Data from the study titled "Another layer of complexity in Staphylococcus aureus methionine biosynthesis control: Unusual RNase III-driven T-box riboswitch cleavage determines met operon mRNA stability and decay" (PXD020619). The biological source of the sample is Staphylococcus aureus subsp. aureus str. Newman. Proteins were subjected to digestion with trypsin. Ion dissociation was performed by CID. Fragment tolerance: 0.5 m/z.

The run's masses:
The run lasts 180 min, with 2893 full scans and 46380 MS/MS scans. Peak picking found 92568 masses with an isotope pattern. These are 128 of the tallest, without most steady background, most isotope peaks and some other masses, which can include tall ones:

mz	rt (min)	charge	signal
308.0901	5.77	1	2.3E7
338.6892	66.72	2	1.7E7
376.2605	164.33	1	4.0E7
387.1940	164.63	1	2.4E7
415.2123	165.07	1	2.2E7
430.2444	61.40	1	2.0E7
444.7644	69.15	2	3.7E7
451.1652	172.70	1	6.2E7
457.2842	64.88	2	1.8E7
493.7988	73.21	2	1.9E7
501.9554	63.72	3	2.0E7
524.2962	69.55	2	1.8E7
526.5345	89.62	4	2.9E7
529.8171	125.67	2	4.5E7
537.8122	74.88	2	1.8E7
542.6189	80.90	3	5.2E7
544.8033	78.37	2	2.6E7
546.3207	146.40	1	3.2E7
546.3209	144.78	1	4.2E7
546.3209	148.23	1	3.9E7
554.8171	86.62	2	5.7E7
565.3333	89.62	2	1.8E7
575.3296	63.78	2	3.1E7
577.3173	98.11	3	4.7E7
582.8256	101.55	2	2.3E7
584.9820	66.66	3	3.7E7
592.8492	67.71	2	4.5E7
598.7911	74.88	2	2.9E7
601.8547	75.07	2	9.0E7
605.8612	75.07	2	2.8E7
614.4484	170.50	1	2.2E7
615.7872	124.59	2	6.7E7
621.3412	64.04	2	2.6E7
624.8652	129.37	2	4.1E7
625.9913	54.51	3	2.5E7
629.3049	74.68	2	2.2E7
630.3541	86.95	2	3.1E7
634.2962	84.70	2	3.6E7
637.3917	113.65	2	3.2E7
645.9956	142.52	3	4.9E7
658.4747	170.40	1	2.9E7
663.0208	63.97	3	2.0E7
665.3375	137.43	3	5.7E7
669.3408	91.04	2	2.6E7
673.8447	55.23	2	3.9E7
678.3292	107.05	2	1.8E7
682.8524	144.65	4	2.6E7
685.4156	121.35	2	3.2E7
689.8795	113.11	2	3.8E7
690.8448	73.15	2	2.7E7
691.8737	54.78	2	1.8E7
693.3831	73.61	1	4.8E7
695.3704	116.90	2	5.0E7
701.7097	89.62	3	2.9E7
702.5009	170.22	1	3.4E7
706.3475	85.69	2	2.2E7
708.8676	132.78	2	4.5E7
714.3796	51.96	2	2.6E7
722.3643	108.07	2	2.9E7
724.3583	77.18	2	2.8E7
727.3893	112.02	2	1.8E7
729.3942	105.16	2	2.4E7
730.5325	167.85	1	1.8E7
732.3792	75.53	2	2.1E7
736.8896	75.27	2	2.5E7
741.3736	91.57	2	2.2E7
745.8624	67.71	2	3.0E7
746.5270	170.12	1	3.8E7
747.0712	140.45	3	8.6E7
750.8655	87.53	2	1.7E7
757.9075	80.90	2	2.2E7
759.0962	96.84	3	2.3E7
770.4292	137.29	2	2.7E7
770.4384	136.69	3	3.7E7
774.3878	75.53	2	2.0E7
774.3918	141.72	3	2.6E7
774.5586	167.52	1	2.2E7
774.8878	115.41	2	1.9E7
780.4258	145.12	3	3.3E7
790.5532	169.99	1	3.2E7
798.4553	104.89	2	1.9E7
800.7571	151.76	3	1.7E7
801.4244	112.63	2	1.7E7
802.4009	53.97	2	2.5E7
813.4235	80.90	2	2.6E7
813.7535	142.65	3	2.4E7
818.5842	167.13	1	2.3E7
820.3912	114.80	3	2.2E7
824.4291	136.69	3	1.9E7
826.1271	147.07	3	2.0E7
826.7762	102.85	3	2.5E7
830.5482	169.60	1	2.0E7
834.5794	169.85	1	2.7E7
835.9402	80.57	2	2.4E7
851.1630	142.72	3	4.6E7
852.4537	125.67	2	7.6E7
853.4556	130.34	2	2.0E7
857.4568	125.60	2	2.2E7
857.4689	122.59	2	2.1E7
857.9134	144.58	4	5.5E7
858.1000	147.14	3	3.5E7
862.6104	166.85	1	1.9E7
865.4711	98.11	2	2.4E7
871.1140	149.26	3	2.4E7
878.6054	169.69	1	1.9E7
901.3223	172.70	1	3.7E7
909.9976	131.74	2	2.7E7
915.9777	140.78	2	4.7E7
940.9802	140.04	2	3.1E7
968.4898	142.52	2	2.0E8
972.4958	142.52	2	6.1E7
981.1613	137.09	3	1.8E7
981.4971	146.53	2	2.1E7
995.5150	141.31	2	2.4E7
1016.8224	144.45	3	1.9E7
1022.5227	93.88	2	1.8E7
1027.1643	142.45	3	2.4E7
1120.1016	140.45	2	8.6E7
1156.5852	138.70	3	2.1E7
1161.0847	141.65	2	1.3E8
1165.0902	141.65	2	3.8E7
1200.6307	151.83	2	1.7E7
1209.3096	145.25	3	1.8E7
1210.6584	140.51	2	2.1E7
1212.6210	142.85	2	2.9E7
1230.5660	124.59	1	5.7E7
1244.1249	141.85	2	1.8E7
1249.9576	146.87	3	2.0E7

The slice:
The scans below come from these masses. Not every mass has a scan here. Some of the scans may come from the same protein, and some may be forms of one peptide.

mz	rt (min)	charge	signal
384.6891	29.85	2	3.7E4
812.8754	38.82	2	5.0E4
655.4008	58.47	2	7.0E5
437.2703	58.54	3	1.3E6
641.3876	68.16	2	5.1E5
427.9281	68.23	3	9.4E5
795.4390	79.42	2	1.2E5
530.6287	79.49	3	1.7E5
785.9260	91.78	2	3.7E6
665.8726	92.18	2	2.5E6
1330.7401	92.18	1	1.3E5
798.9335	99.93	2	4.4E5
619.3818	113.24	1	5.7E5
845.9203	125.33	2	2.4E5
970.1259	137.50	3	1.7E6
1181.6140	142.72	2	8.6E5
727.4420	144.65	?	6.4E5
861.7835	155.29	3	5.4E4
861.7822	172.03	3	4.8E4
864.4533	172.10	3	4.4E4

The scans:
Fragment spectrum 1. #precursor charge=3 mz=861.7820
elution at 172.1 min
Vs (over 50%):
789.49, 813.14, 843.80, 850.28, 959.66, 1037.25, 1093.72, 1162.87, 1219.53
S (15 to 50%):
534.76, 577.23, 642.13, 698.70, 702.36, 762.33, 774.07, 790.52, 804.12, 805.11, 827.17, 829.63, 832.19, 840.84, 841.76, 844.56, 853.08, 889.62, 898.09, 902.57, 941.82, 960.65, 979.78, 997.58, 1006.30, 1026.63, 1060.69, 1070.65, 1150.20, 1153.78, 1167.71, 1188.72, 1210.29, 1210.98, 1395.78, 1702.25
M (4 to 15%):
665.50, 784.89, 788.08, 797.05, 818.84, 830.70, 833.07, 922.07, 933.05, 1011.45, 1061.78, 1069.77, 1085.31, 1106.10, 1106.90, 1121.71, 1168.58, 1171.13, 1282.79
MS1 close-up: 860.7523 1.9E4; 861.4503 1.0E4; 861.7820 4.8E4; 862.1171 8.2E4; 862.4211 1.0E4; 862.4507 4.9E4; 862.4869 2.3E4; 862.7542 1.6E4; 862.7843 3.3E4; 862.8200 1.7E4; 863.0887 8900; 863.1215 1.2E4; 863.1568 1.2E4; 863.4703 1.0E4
Ions assigned: {"534.76": "b(9) 2+", "642.13": "b(11) 2+", "698.70": "b(12) 2+", "702.36": "y(6)", "762.33": "b(13) 2+", "789.49": "y(7)", "790.52": "y(7) isotope", "804.12": "b(14)-H2O 2+", "813.14": "b(14) 2+", "841.76": "b(15) 2+", "898.09": "b(16) 2+", "902.57": "y(8)", "941.82": "b(17) 2+", "959.66": "y(9)", "960.65": "y(9) isotope", "1006.30": "b(18) 2+", "1060.69": "y(10)", "1061.78": "y(10) isotope", "1070.65": "b(19) 2+", "1106.10": "b(20) 2+", "1153.78": "b(21)-H2O 2+", "1162.87": "b(21) 2+", "1167.71": "b(10)", "1168.58": "b(10) isotope", "1188.72": "y(11)", "1210.29": "b(22)-H2O 2+", "1219.53": "b(22) 2+", "1282.79": "b(11)", "1395.78": "b(12)"}
Assignment: ALLDHEQFNVDIQTGLSEEALIK, 0.99
From: D-3-phosphoglycerate dehydrogenase (serA, A0A0H3KDB7)

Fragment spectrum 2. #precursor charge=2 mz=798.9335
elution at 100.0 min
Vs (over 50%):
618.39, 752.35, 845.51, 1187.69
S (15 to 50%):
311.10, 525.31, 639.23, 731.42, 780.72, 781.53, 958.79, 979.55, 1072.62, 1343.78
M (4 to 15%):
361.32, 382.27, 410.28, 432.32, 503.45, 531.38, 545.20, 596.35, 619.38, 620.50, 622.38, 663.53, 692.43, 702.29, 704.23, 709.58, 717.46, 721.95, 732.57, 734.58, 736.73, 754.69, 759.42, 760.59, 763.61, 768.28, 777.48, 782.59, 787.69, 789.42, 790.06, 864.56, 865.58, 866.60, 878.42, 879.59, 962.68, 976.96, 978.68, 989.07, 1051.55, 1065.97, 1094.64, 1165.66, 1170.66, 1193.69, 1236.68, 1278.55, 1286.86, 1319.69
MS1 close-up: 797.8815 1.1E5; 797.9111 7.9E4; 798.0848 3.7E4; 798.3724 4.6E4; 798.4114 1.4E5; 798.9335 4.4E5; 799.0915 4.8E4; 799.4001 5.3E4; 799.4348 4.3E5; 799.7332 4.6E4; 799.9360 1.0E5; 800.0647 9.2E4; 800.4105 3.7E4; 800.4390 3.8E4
Ions assigned: {"311.10": "b(4)", "361.32": "y(3)", "382.27": "a(5)", "410.28": "b(5)", "432.32": "y(4)", "503.45": "y(5)", "525.31": "b(6)", "618.39": "y(6)", "619.38": "y(6) isotope", "622.38": "b(7)-NH3", "639.23": "b(7)", "663.53": "y(13)-H2O 2+", "721.95": "y(14) 2+", "731.42": "y(7)", "732.57": "y(7) isotope", "752.35": "b(8)", "790.06": "precursor-H2O 2+", "845.51": "y(8)", "979.55": "b(10)", "1072.62": "y(10)", "1094.64": "b(11)", "1165.66": "b(12)", "1170.66": "y(11)-NH3", "1187.69": "y(11)", "1236.68": "b(13)", "1286.86": "y(12)", "1319.69": "b(14)-H2O", "1343.78": "y(13)"}
Assignment: (+26)-AGVGVDNINIDAATLK, 0.85
From: D-3-phosphoglycerate dehydrogenase (serA, A0A0H3KDB7)

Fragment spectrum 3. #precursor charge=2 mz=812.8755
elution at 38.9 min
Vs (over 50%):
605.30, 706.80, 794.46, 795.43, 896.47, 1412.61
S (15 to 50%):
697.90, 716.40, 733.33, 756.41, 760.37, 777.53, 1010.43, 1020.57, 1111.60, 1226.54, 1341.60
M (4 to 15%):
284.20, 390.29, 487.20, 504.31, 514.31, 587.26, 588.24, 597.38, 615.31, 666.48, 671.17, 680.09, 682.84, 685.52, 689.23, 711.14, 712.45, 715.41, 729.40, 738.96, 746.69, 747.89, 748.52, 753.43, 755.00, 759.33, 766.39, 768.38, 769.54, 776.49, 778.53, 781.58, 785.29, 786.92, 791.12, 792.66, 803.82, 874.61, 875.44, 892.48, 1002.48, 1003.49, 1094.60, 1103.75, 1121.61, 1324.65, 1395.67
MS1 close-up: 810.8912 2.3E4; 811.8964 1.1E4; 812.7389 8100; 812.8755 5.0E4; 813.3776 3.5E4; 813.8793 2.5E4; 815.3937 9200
Ions assigned: {"284.20": "b(3)", "390.29": "y(3)", "487.20": "y(4)-NH3", "504.31": "y(4)", "514.31": "b(5)", "587.26": "a(6) or y(5)-H2O", "597.38": "b(6)-H2O", "605.30": "y(5)", "615.31": "b(6)", "697.90": "y(12)-H2O 2+", "706.80": "y(12) 2+", "712.45": "b(7)-NH3", "715.41": "y(6)-H2O", "716.40": "y(6)-NH3", "729.40": "b(7)", "733.33": "y(6)", "756.41": "y(13) 2+", "892.48": "b(8)", "896.47": "y(7)", "1002.48": "b(9)-H2O", "1003.49": "b(9)-NH3", "1010.43": "y(8)", "1020.57": "b(9)", "1094.60": "y(9)-NH3", "1111.60": "y(9)", "1121.61": "b(10)", "1226.54": "y(10)", "1324.65": "y(11)-NH3", "1341.60": "y(11)", "1395.67": "y(12)-NH3", "1412.61": "y(12)"}
Assignment: IVADDTNYQTNNEK, 0.99
From: Glutamate synthase, small subunit (gltD, A0A0H3K6D0)

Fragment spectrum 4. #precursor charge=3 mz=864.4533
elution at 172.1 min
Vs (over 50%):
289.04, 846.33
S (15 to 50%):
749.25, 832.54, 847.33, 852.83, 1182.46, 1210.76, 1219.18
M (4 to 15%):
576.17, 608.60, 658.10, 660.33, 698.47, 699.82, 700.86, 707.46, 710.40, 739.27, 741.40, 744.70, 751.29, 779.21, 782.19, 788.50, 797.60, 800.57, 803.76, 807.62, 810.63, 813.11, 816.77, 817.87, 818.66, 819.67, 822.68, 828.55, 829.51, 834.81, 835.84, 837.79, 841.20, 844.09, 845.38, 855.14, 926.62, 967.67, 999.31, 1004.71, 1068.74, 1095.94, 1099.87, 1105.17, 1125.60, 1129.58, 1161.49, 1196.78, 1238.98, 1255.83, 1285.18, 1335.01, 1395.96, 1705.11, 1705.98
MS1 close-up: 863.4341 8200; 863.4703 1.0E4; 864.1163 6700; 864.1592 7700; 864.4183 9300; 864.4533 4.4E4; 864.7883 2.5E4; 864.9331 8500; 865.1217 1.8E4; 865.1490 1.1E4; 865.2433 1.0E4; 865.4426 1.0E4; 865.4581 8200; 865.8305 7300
Compared with scan 1, this peptide measures about 8.01 Da heavier. The peaks in common include that scan's b(12), b(12) 2+, b(14) 2+ and b(22) 2+. Shifted by that mass: that scan's y(6) to 710.40, y(7) to 797.60, y(9) to 967.67, y(11) to 1196.78.
Ions assigned: {"698.47": "b(12) 2+", "710.40": "y(6)", "797.60": "y(7)", "807.62": "b(7)", "810.63": "y(15)-H2O 2+", "813.11": "b(14) 2+", "832.54": "b(15)-H2O 2+", "841.20": "y(22) 3+ or b(15) 2+", "926.62": "a(8)", "967.67": "y(9)", "1196.78": "y(11)", "1219.18": "b(22) 2+", "1395.96": "b(12)"}
Assignment: ALLDHEQFNVDIQTGLSEEALIK(+8), 0.90
From: D-3-phosphoglycerate dehydrogenase (serA, A0A0H3KDB7)

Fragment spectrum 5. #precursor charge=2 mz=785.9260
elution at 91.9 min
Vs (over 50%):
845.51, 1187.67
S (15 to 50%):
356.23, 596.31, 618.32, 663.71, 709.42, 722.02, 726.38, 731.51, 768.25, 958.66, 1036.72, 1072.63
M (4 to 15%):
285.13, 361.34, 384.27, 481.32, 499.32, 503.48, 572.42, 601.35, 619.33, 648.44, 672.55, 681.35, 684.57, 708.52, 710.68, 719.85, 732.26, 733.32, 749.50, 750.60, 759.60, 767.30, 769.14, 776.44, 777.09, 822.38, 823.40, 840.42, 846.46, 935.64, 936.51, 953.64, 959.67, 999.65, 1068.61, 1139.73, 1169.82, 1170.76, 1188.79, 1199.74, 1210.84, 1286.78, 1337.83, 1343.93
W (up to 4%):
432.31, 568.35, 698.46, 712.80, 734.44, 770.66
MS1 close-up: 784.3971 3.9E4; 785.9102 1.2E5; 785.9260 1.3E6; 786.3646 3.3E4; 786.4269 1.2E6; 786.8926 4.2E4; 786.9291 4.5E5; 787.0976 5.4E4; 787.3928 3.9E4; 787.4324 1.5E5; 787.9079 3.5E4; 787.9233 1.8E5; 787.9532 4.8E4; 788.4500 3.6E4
Relative to scan 2, this peptide measures about 26.01 Da lighter. The peaks in common include that scan's y(5), y(6), y(7), y(8), y(10), y(11), y(12) and y(14) 2+. Shifted by that mass: that scan's b(4) to 285.13, b(5) to 384.27, b(6) to 499.32, b(8) to 726.38, b(10) to 953.64.
Ions assigned: {"285.13": "b(4)", "356.23": "a(5)", "361.34": "y(3)", "384.27": "b(5)", "432.31": "y(4)", "481.32": "b(6)-H2O", "499.32": "b(6)", "503.48": "y(5)", "596.31": "b(7)-NH3", "601.35": "y(6)-NH3", "618.32": "y(6)", "619.33": "y(6) isotope", "672.55": "y(13) 2+", "698.46": "a(8)", "708.52": "b(8)-H2O", "709.42": "b(8)-NH3", "722.02": "y(14) 2+", "726.38": "b(8)", "731.51": "y(7)", "750.60": "y(15) 2+", "777.09": "precursor-H2O 2+", "822.38": "b(9)-H2O", "840.42": "b(9)", "845.51": "y(8)", "846.46": "y(8) isotope", "935.64": "b(10)-H2O", "936.51": "b(10)-NH3", "953.64": "b(10)", "958.66": "y(9)", "959.67": "y(9) isotope", "1068.61": "b(11)", "1072.63": "y(10)", "1139.73": "b(12)", "1187.67": "y(11)", "1188.79": "y(11) isotope", "1286.78": "y(12)"}
Assignment: AGVGVDNINIDAATLK, 0.99
From: D-3-phosphoglycerate dehydrogenase (serA, A0A0H3KDB7)

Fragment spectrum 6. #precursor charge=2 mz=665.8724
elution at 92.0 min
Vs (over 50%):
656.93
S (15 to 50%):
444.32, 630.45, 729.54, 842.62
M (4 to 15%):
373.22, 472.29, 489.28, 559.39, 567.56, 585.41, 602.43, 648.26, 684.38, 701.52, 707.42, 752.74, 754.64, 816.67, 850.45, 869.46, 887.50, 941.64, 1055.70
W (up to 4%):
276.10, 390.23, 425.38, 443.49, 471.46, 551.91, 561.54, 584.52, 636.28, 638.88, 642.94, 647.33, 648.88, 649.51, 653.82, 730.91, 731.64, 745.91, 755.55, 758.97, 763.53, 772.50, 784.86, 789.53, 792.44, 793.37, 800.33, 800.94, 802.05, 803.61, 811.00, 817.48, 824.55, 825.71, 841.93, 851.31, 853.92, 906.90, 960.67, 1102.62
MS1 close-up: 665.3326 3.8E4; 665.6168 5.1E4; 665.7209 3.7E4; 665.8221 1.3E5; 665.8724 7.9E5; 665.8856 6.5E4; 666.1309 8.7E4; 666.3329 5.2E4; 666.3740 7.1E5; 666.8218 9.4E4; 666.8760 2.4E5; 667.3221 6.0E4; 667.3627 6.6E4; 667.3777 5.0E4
Ions assigned: {"276.10": "b(2)", "373.22": "b(3)-NH3", "390.23": "b(3)", "444.32": "y(4)", "472.29": "b(4)-NH3", "489.28": "b(4)", "559.39": "y(5)", "584.52": "b(5)-H2O", "585.41": "b(5)-NH3", "602.43": "b(5)", "630.45": "y(6)", "656.93": "precursor-H2O 2+", "684.38": "b(6)-NH3", "701.52": "b(6)", "729.54": "y(7)", "772.50": "b(7)", "824.55": "y(8)-H2O", "842.62": "y(8)", "869.46": "b(8)-H2O", "887.50": "b(8)", "941.64": "y(9)", "1055.70": "y(10)"}
Assignment: QFNVLVADPISK, 0.99
From: D-3-phosphoglycerate dehydrogenase (serA, A0A0H3KDB7)

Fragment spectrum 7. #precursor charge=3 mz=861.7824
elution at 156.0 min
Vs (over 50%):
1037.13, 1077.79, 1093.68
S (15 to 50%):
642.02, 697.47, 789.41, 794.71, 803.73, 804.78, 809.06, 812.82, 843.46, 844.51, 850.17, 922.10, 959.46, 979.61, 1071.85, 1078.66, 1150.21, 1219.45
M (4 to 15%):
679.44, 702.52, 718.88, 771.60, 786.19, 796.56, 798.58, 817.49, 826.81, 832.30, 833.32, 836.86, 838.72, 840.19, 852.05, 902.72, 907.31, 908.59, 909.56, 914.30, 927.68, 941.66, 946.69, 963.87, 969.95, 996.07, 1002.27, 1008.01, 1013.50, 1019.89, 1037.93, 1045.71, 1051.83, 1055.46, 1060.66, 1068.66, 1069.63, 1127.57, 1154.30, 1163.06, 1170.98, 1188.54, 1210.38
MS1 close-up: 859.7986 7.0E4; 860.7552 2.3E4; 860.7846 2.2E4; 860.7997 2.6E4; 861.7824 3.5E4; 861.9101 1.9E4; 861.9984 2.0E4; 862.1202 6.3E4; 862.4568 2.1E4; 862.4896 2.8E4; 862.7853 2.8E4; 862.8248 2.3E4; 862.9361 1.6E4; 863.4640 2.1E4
Same precursor as scan 1, but 16 min earlier. Shared peaks include scan 1's b(11) 2+, b(22) 2+, y(6), y(7), y(9), y(10) and y(11).
Ions assigned: {"642.02": "b(11) 2+", "679.44": "b(6)", "702.52": "y(6)", "789.41": "y(7)", "959.46": "y(9)", "1060.66": "y(10)", "1188.54": "y(11)", "1219.45": "b(22) 2+"}
Assignment: ALLDHEQFNVDIQTGLSEEALIK, 0.99
From: D-3-phosphoglycerate dehydrogenase (serA, A0A0H3KDB7)

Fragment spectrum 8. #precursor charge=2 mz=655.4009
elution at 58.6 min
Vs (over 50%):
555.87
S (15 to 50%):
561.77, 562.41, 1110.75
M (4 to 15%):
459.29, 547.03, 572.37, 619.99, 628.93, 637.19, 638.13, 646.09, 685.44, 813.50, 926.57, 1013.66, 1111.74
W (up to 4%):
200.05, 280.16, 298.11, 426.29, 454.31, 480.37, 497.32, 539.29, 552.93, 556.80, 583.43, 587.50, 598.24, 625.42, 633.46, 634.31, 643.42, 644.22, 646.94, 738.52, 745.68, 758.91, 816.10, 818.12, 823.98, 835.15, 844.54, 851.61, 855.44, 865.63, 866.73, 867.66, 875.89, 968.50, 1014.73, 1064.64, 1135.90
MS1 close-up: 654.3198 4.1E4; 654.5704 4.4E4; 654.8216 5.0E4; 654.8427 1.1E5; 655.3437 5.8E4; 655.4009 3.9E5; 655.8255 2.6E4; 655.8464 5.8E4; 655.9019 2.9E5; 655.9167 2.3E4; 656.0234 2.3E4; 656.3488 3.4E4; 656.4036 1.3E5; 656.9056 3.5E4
Ions assigned: {"426.29": "b(8) 2+", "459.29": "y(4)", "547.03": "y(10)-H2O 2+", "555.87": "y(10) 2+", "572.37": "y(5)", "619.99": "y(11) 2+", "625.42": "b(6)", "646.09": "precursor-H2O 2+", "685.44": "y(6)", "738.52": "b(7)", "813.50": "y(7)", "851.61": "b(8)", "926.57": "y(8)", "1013.66": "y(9)", "1014.73": "y(9) isotope", "1064.64": "b(10)", "1110.75": "y(10)", "1111.74": "y(10) isotope"}
Assignment: AKPSLQIINVAR, 0.99
From: D-3-phosphoglycerate dehydrogenase (serA, A0A0H3KDB7)

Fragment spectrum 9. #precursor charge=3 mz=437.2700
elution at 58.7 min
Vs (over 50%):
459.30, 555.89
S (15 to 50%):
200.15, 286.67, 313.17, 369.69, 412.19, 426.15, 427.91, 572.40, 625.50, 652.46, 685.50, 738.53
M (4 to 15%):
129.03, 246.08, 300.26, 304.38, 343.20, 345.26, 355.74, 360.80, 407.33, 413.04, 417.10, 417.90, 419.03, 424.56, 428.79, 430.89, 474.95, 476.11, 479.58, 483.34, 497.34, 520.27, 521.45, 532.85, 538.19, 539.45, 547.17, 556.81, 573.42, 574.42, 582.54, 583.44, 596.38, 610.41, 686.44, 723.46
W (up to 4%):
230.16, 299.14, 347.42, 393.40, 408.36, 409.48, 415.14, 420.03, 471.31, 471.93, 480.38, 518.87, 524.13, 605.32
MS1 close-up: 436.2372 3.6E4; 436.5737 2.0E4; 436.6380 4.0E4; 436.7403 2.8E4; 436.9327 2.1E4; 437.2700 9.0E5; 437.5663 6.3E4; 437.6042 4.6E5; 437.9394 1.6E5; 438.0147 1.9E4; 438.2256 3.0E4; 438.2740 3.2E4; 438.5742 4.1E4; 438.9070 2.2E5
The same neutral mass as scan 8, in a different charge state and at about the same time. Recurring here: scan 8's b(6), b(7), b(8) 2+, y(4), y(5), y(6) and y(10) 2+.
Ions assigned: {"200.15": "b(2)", "246.08": "y(2)", "286.67": "y(5) 2+", "313.17": "b(6) 2+", "343.20": "y(6) 2+", "345.26": "y(3)", "360.80": "b(7)-H2O 2+", "369.69": "b(7) 2+", "407.33": "y(7) 2+", "426.15": "b(8) 2+", "459.30": "y(4)", "483.34": "b(9) 2+", "497.34": "b(5)", "532.85": "b(10) 2+", "555.89": "y(10) 2+", "572.40": "y(5)", "573.42": "y(5) isotope", "625.50": "b(6)", "685.50": "y(6)", "686.44": "y(6) isotope", "738.53": "b(7)"}
Assignment: AKPSLQIINVAR, 0.99
From: D-3-phosphoglycerate dehydrogenase (serA, A0A0H3KDB7)

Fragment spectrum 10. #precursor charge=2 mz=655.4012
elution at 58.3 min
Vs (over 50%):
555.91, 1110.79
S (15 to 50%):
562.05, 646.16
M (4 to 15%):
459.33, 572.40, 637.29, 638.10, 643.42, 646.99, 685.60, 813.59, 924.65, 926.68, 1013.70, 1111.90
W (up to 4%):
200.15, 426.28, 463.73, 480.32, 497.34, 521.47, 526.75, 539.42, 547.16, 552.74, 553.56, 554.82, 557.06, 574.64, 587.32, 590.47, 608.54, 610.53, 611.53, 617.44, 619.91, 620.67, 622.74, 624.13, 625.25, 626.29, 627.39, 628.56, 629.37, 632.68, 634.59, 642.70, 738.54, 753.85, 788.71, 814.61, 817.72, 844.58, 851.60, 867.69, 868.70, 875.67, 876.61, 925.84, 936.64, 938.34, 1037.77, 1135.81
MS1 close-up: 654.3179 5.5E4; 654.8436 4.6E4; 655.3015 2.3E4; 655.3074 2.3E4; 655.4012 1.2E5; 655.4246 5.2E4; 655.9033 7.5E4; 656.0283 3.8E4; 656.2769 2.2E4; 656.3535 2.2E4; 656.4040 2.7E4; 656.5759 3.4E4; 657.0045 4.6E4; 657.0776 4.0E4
The same neutral mass as scan 9, in a different charge state and at about the same time. Recurring here: that scan's b(7), y(4), y(5), y(6) and y(10) 2+.
Ions assigned: {"459.33": "y(4)", "555.91": "y(10) 2+", "572.40": "y(5)", "619.91": "y(11) 2+", "646.16": "precursor-H2O 2+", "685.60": "y(6)", "738.54": "b(7)", "813.59": "y(7)", "814.61": "y(7) isotope", "851.60": "b(8)", "926.68": "y(8)", "1013.70": "y(9)", "1110.79": "y(10)", "1111.90": "y(10) isotope"}
Assignment: AKPSLQIINVAR, 0.99
From: D-3-phosphoglycerate dehydrogenase (serA, A0A0H3KDB7)

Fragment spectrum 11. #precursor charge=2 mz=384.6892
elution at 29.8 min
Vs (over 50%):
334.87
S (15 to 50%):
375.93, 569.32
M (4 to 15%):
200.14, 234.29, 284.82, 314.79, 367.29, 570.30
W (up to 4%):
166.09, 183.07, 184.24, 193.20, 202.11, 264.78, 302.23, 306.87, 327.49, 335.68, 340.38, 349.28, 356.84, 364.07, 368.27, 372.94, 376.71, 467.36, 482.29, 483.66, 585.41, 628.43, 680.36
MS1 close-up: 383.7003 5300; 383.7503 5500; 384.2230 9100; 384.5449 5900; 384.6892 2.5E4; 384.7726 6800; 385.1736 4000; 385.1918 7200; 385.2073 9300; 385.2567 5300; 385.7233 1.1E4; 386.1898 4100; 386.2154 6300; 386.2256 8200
Ions assigned: {"183.07": "b(2)-NH3", "200.14": "b(2)", "334.87": "y(3)", "349.28": "y(6) 2+", "375.93": "precursor-H2O 2+", "569.32": "y(5)", "570.30": "y(5) isotope"}
Assignment: AQSFGMK, 0.98
From: D-3-phosphoglycerate dehydrogenase (serA, A0A0H3KDB7)

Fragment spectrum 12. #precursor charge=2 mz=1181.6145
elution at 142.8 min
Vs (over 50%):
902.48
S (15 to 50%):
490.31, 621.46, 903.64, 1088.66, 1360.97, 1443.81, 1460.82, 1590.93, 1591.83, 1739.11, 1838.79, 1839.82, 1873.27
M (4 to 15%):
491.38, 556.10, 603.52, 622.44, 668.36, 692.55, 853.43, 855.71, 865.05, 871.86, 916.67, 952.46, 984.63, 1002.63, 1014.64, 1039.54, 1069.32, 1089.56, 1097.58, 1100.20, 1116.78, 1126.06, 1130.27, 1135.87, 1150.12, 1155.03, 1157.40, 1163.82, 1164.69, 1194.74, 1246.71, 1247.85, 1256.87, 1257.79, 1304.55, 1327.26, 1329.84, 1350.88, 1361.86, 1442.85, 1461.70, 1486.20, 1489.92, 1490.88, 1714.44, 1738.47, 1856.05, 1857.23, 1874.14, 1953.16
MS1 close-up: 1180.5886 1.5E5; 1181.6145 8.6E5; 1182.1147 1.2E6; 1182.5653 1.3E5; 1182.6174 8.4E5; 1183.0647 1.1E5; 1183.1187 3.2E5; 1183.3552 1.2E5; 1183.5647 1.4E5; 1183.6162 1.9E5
Ions assigned: {"490.31": "y(4)", "491.38": "y(4) isotope", "603.52": "y(5)-H2O", "621.46": "y(5)", "622.44": "y(5) isotope", "692.55": "y(6)", "855.71": "b(8)-H2O", "902.48": "y(8)", "903.64": "y(8) isotope", "984.63": "b(9)-H2O", "1002.63": "b(9)", "1088.66": "y(9)", "1089.56": "y(9) isotope", "1116.78": "b(10)", "1246.71": "y(11)", "1247.85": "y(11) isotope", "1256.87": "b(12)-H2O", "1360.97": "y(12)", "1361.86": "y(12) isotope", "1442.85": "b(13)-H2O", "1443.81": "b(13)-NH3", "1460.82": "b(13)", "1461.70": "b(13) isotope", "1489.92": "y(13)", "1590.93": "y(14)", "1591.83": "y(14) isotope", "1838.79": "y(16)", "1839.82": "y(16) isotope", "1856.05": "b(17)-NH3", "1857.23": "b(17)-NH3 isotope", "1873.27": "b(17)", "1874.14": "b(17) isotope", "1953.16": "b(18)-NH3"}
Assignment: LPEAITFTENASWPLAMPVFK, 0.99
From: Glutamate synthase, small subunit (gltD, A0A0H3K6D0)

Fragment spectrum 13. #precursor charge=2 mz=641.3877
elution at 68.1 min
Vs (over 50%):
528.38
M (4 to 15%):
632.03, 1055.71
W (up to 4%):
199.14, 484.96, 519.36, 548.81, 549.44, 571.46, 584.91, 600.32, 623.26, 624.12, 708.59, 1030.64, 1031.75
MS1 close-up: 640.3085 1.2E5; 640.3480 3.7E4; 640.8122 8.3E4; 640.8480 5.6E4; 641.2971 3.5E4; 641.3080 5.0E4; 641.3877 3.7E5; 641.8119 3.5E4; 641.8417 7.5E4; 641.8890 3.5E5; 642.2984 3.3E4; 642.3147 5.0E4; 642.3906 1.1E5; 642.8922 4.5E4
Ions assigned: {"519.36": "y(9)-H2O 2+", "528.38": "y(9) 2+", "584.91": "y(10) 2+", "632.03": "precursor-H2O 2+", "1055.71": "y(9)"}
Assignment: IIPSYHALIVR, 0.90
From: D-3-phosphoglycerate dehydrogenase (serA, A0A0H3KDB7)

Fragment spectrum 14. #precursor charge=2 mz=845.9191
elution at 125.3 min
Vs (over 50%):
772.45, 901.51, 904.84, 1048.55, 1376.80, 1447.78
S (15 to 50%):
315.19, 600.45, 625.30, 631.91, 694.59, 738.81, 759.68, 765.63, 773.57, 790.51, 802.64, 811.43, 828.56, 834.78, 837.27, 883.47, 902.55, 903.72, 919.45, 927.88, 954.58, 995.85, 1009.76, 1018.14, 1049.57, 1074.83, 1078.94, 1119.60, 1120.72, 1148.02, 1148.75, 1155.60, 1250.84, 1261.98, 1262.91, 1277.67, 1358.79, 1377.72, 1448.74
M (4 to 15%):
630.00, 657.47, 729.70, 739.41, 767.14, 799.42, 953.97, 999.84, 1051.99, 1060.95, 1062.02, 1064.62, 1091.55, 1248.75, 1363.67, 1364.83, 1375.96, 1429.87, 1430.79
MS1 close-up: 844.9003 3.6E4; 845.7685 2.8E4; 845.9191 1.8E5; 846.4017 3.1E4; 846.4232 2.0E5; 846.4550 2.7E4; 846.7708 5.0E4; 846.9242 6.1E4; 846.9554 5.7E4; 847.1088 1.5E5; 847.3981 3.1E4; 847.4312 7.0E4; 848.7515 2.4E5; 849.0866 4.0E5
Ions assigned: {"315.19": "y(3)", "600.45": "y(5)", "625.30": "b(6)-H2O", "657.47": "y(6)", "738.81": "y(13) 2+", "772.45": "y(7)", "773.57": "y(7) isotope", "790.51": "b(7)", "883.47": "y(8)-H2O", "901.51": "y(8)", "902.55": "y(8) isotope", "919.45": "b(8)", "1048.55": "y(9)", "1049.57": "y(9) isotope", "1091.55": "b(10)", "1119.60": "y(10)", "1120.72": "y(10) isotope", "1248.75": "y(11)", "1277.67": "b(11)", "1363.67": "y(12)", "1364.83": "y(12) isotope", "1376.80": "b(12)", "1377.72": "b(12) isotope", "1447.78": "b(13)", "1448.74": "b(13) isotope"}
Assignment: TIIDEAFEN(deam)GWVAPK, 0.99
From: Glutamate synthase, small subunit (gltD, A0A0H3K6D0)

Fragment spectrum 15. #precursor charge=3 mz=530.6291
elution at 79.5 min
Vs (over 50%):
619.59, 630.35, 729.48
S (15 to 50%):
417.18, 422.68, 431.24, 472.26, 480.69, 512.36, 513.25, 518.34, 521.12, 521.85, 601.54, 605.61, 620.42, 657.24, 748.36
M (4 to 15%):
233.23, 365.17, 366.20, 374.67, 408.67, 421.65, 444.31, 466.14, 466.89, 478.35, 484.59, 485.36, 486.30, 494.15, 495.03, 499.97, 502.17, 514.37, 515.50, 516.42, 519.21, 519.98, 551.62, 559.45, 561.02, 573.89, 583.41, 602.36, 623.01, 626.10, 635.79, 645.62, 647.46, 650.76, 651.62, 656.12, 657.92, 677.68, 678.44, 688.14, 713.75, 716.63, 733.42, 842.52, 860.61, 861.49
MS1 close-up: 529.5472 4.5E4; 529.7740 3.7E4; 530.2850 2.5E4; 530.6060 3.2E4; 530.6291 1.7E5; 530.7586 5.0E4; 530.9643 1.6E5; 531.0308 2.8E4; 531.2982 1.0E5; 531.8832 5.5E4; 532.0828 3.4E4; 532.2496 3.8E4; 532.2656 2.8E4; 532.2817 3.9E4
Compared with scan 6, this peptide measures about 259.14 Da heavier. Shared peaks include that scan's y(4), y(5), y(6), y(7) and y(8). Shifted by that mass: that scan's b(4) to 748.36 (b(6) here), b(5) to 861.49 (b(7) here).
Ions assigned: {"365.17": "y(7) 2+", "374.67": "b(6) 2+", "431.24": "b(7) 2+", "444.31": "y(4)", "516.42": "b(9) 2+", "559.45": "y(5)", "573.89": "b(10) 2+", "630.35": "y(6)", "729.48": "y(7)", "748.36": "b(6)", "842.52": "y(8)", "861.49": "b(7)"}
Assignment: MKQFNVLVADPISK, 0.99
From: D-3-phosphoglycerate dehydrogenase (serA, A0A0H3KDB7)

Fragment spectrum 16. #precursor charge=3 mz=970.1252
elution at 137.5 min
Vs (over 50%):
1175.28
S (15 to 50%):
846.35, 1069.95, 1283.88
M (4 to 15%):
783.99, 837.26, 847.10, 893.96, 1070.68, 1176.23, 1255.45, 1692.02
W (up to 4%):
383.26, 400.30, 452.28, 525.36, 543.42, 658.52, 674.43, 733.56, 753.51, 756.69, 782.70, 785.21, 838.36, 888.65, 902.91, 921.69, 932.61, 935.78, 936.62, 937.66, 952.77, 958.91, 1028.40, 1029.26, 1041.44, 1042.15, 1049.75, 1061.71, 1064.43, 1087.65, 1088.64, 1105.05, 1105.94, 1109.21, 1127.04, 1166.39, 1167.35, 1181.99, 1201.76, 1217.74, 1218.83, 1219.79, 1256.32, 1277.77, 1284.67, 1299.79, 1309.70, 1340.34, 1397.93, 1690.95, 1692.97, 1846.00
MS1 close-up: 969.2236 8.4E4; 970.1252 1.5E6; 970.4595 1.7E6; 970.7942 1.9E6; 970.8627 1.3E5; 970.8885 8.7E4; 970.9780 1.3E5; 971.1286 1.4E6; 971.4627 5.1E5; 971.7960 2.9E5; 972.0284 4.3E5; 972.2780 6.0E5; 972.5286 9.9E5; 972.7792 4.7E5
Ions assigned: {"543.42": "b(5)-H2O", "846.35": "y(13) 2+", "902.91": "y(14) 2+", "1041.44": "y(16) 2+", "1069.95": "y(17) 2+", "1218.83": "b(11)", "1219.79": "b(11) isotope"}
Assignment: ETIGC(cam)PIGNYIPEWNDLVYHQDFK, 0.90
From: Glutamate synthase, small subunit (gltD, A0A0H3K6D0)

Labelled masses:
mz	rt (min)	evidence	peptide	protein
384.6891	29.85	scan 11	AQSFGMK	serA
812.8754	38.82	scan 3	IVADDTNYQTNNEK	gltD
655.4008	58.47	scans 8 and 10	AKPSLQIINVAR	serA
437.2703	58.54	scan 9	AKPSLQIINVAR	serA
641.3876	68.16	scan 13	IIPSYHALIVR	serA
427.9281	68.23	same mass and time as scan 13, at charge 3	IIPSYHALIVR	serA
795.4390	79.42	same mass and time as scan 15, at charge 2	MKQFNVLVADPISK	serA
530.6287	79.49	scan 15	MKQFNVLVADPISK	serA
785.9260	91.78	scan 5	AGVGVDNINIDAATLK	serA
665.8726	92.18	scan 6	QFNVLVADPISK	serA
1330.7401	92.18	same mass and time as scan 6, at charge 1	QFNVLVADPISK	serA
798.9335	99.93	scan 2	(+26)-AGVGVDNINIDAATLK	serA
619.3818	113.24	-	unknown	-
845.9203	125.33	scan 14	TIIDEAFEN(deam)GWVAPK	gltD
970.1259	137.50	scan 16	ETIGC(cam)PIGNYIPEWNDLVYHQDFK	gltD
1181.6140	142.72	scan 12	LPEAITFTENASWPLAMPVFK	gltD
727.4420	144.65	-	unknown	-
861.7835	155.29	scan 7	ALLDHEQFNVDIQTGLSEEALIK	serA
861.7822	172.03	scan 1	ALLDHEQFNVDIQTGLSEEALIK	serA
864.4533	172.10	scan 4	ALLDHEQFNVDIQTGLSEEALIK(+8)	serA

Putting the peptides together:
- Scans 1, 2, 4, 5, 6, 7, 8, 9, 10, 11, 13 and 15: 7 peptides of D-3-phosphoglycerate dehydrogenase (serA, A0A0H3KDB7). These scans cover residues 1-14, 19-52, 74-89, 162-168 and 223-234 of its 534 residues.
- Scans 3, 12, 14 and 16: 4 peptides of Glutamate synthase, small subunit (gltD, A0A0H3K6D0). These scans cover residues 63-86, 131-145, 326-346 and 436-449 of its 487 residues.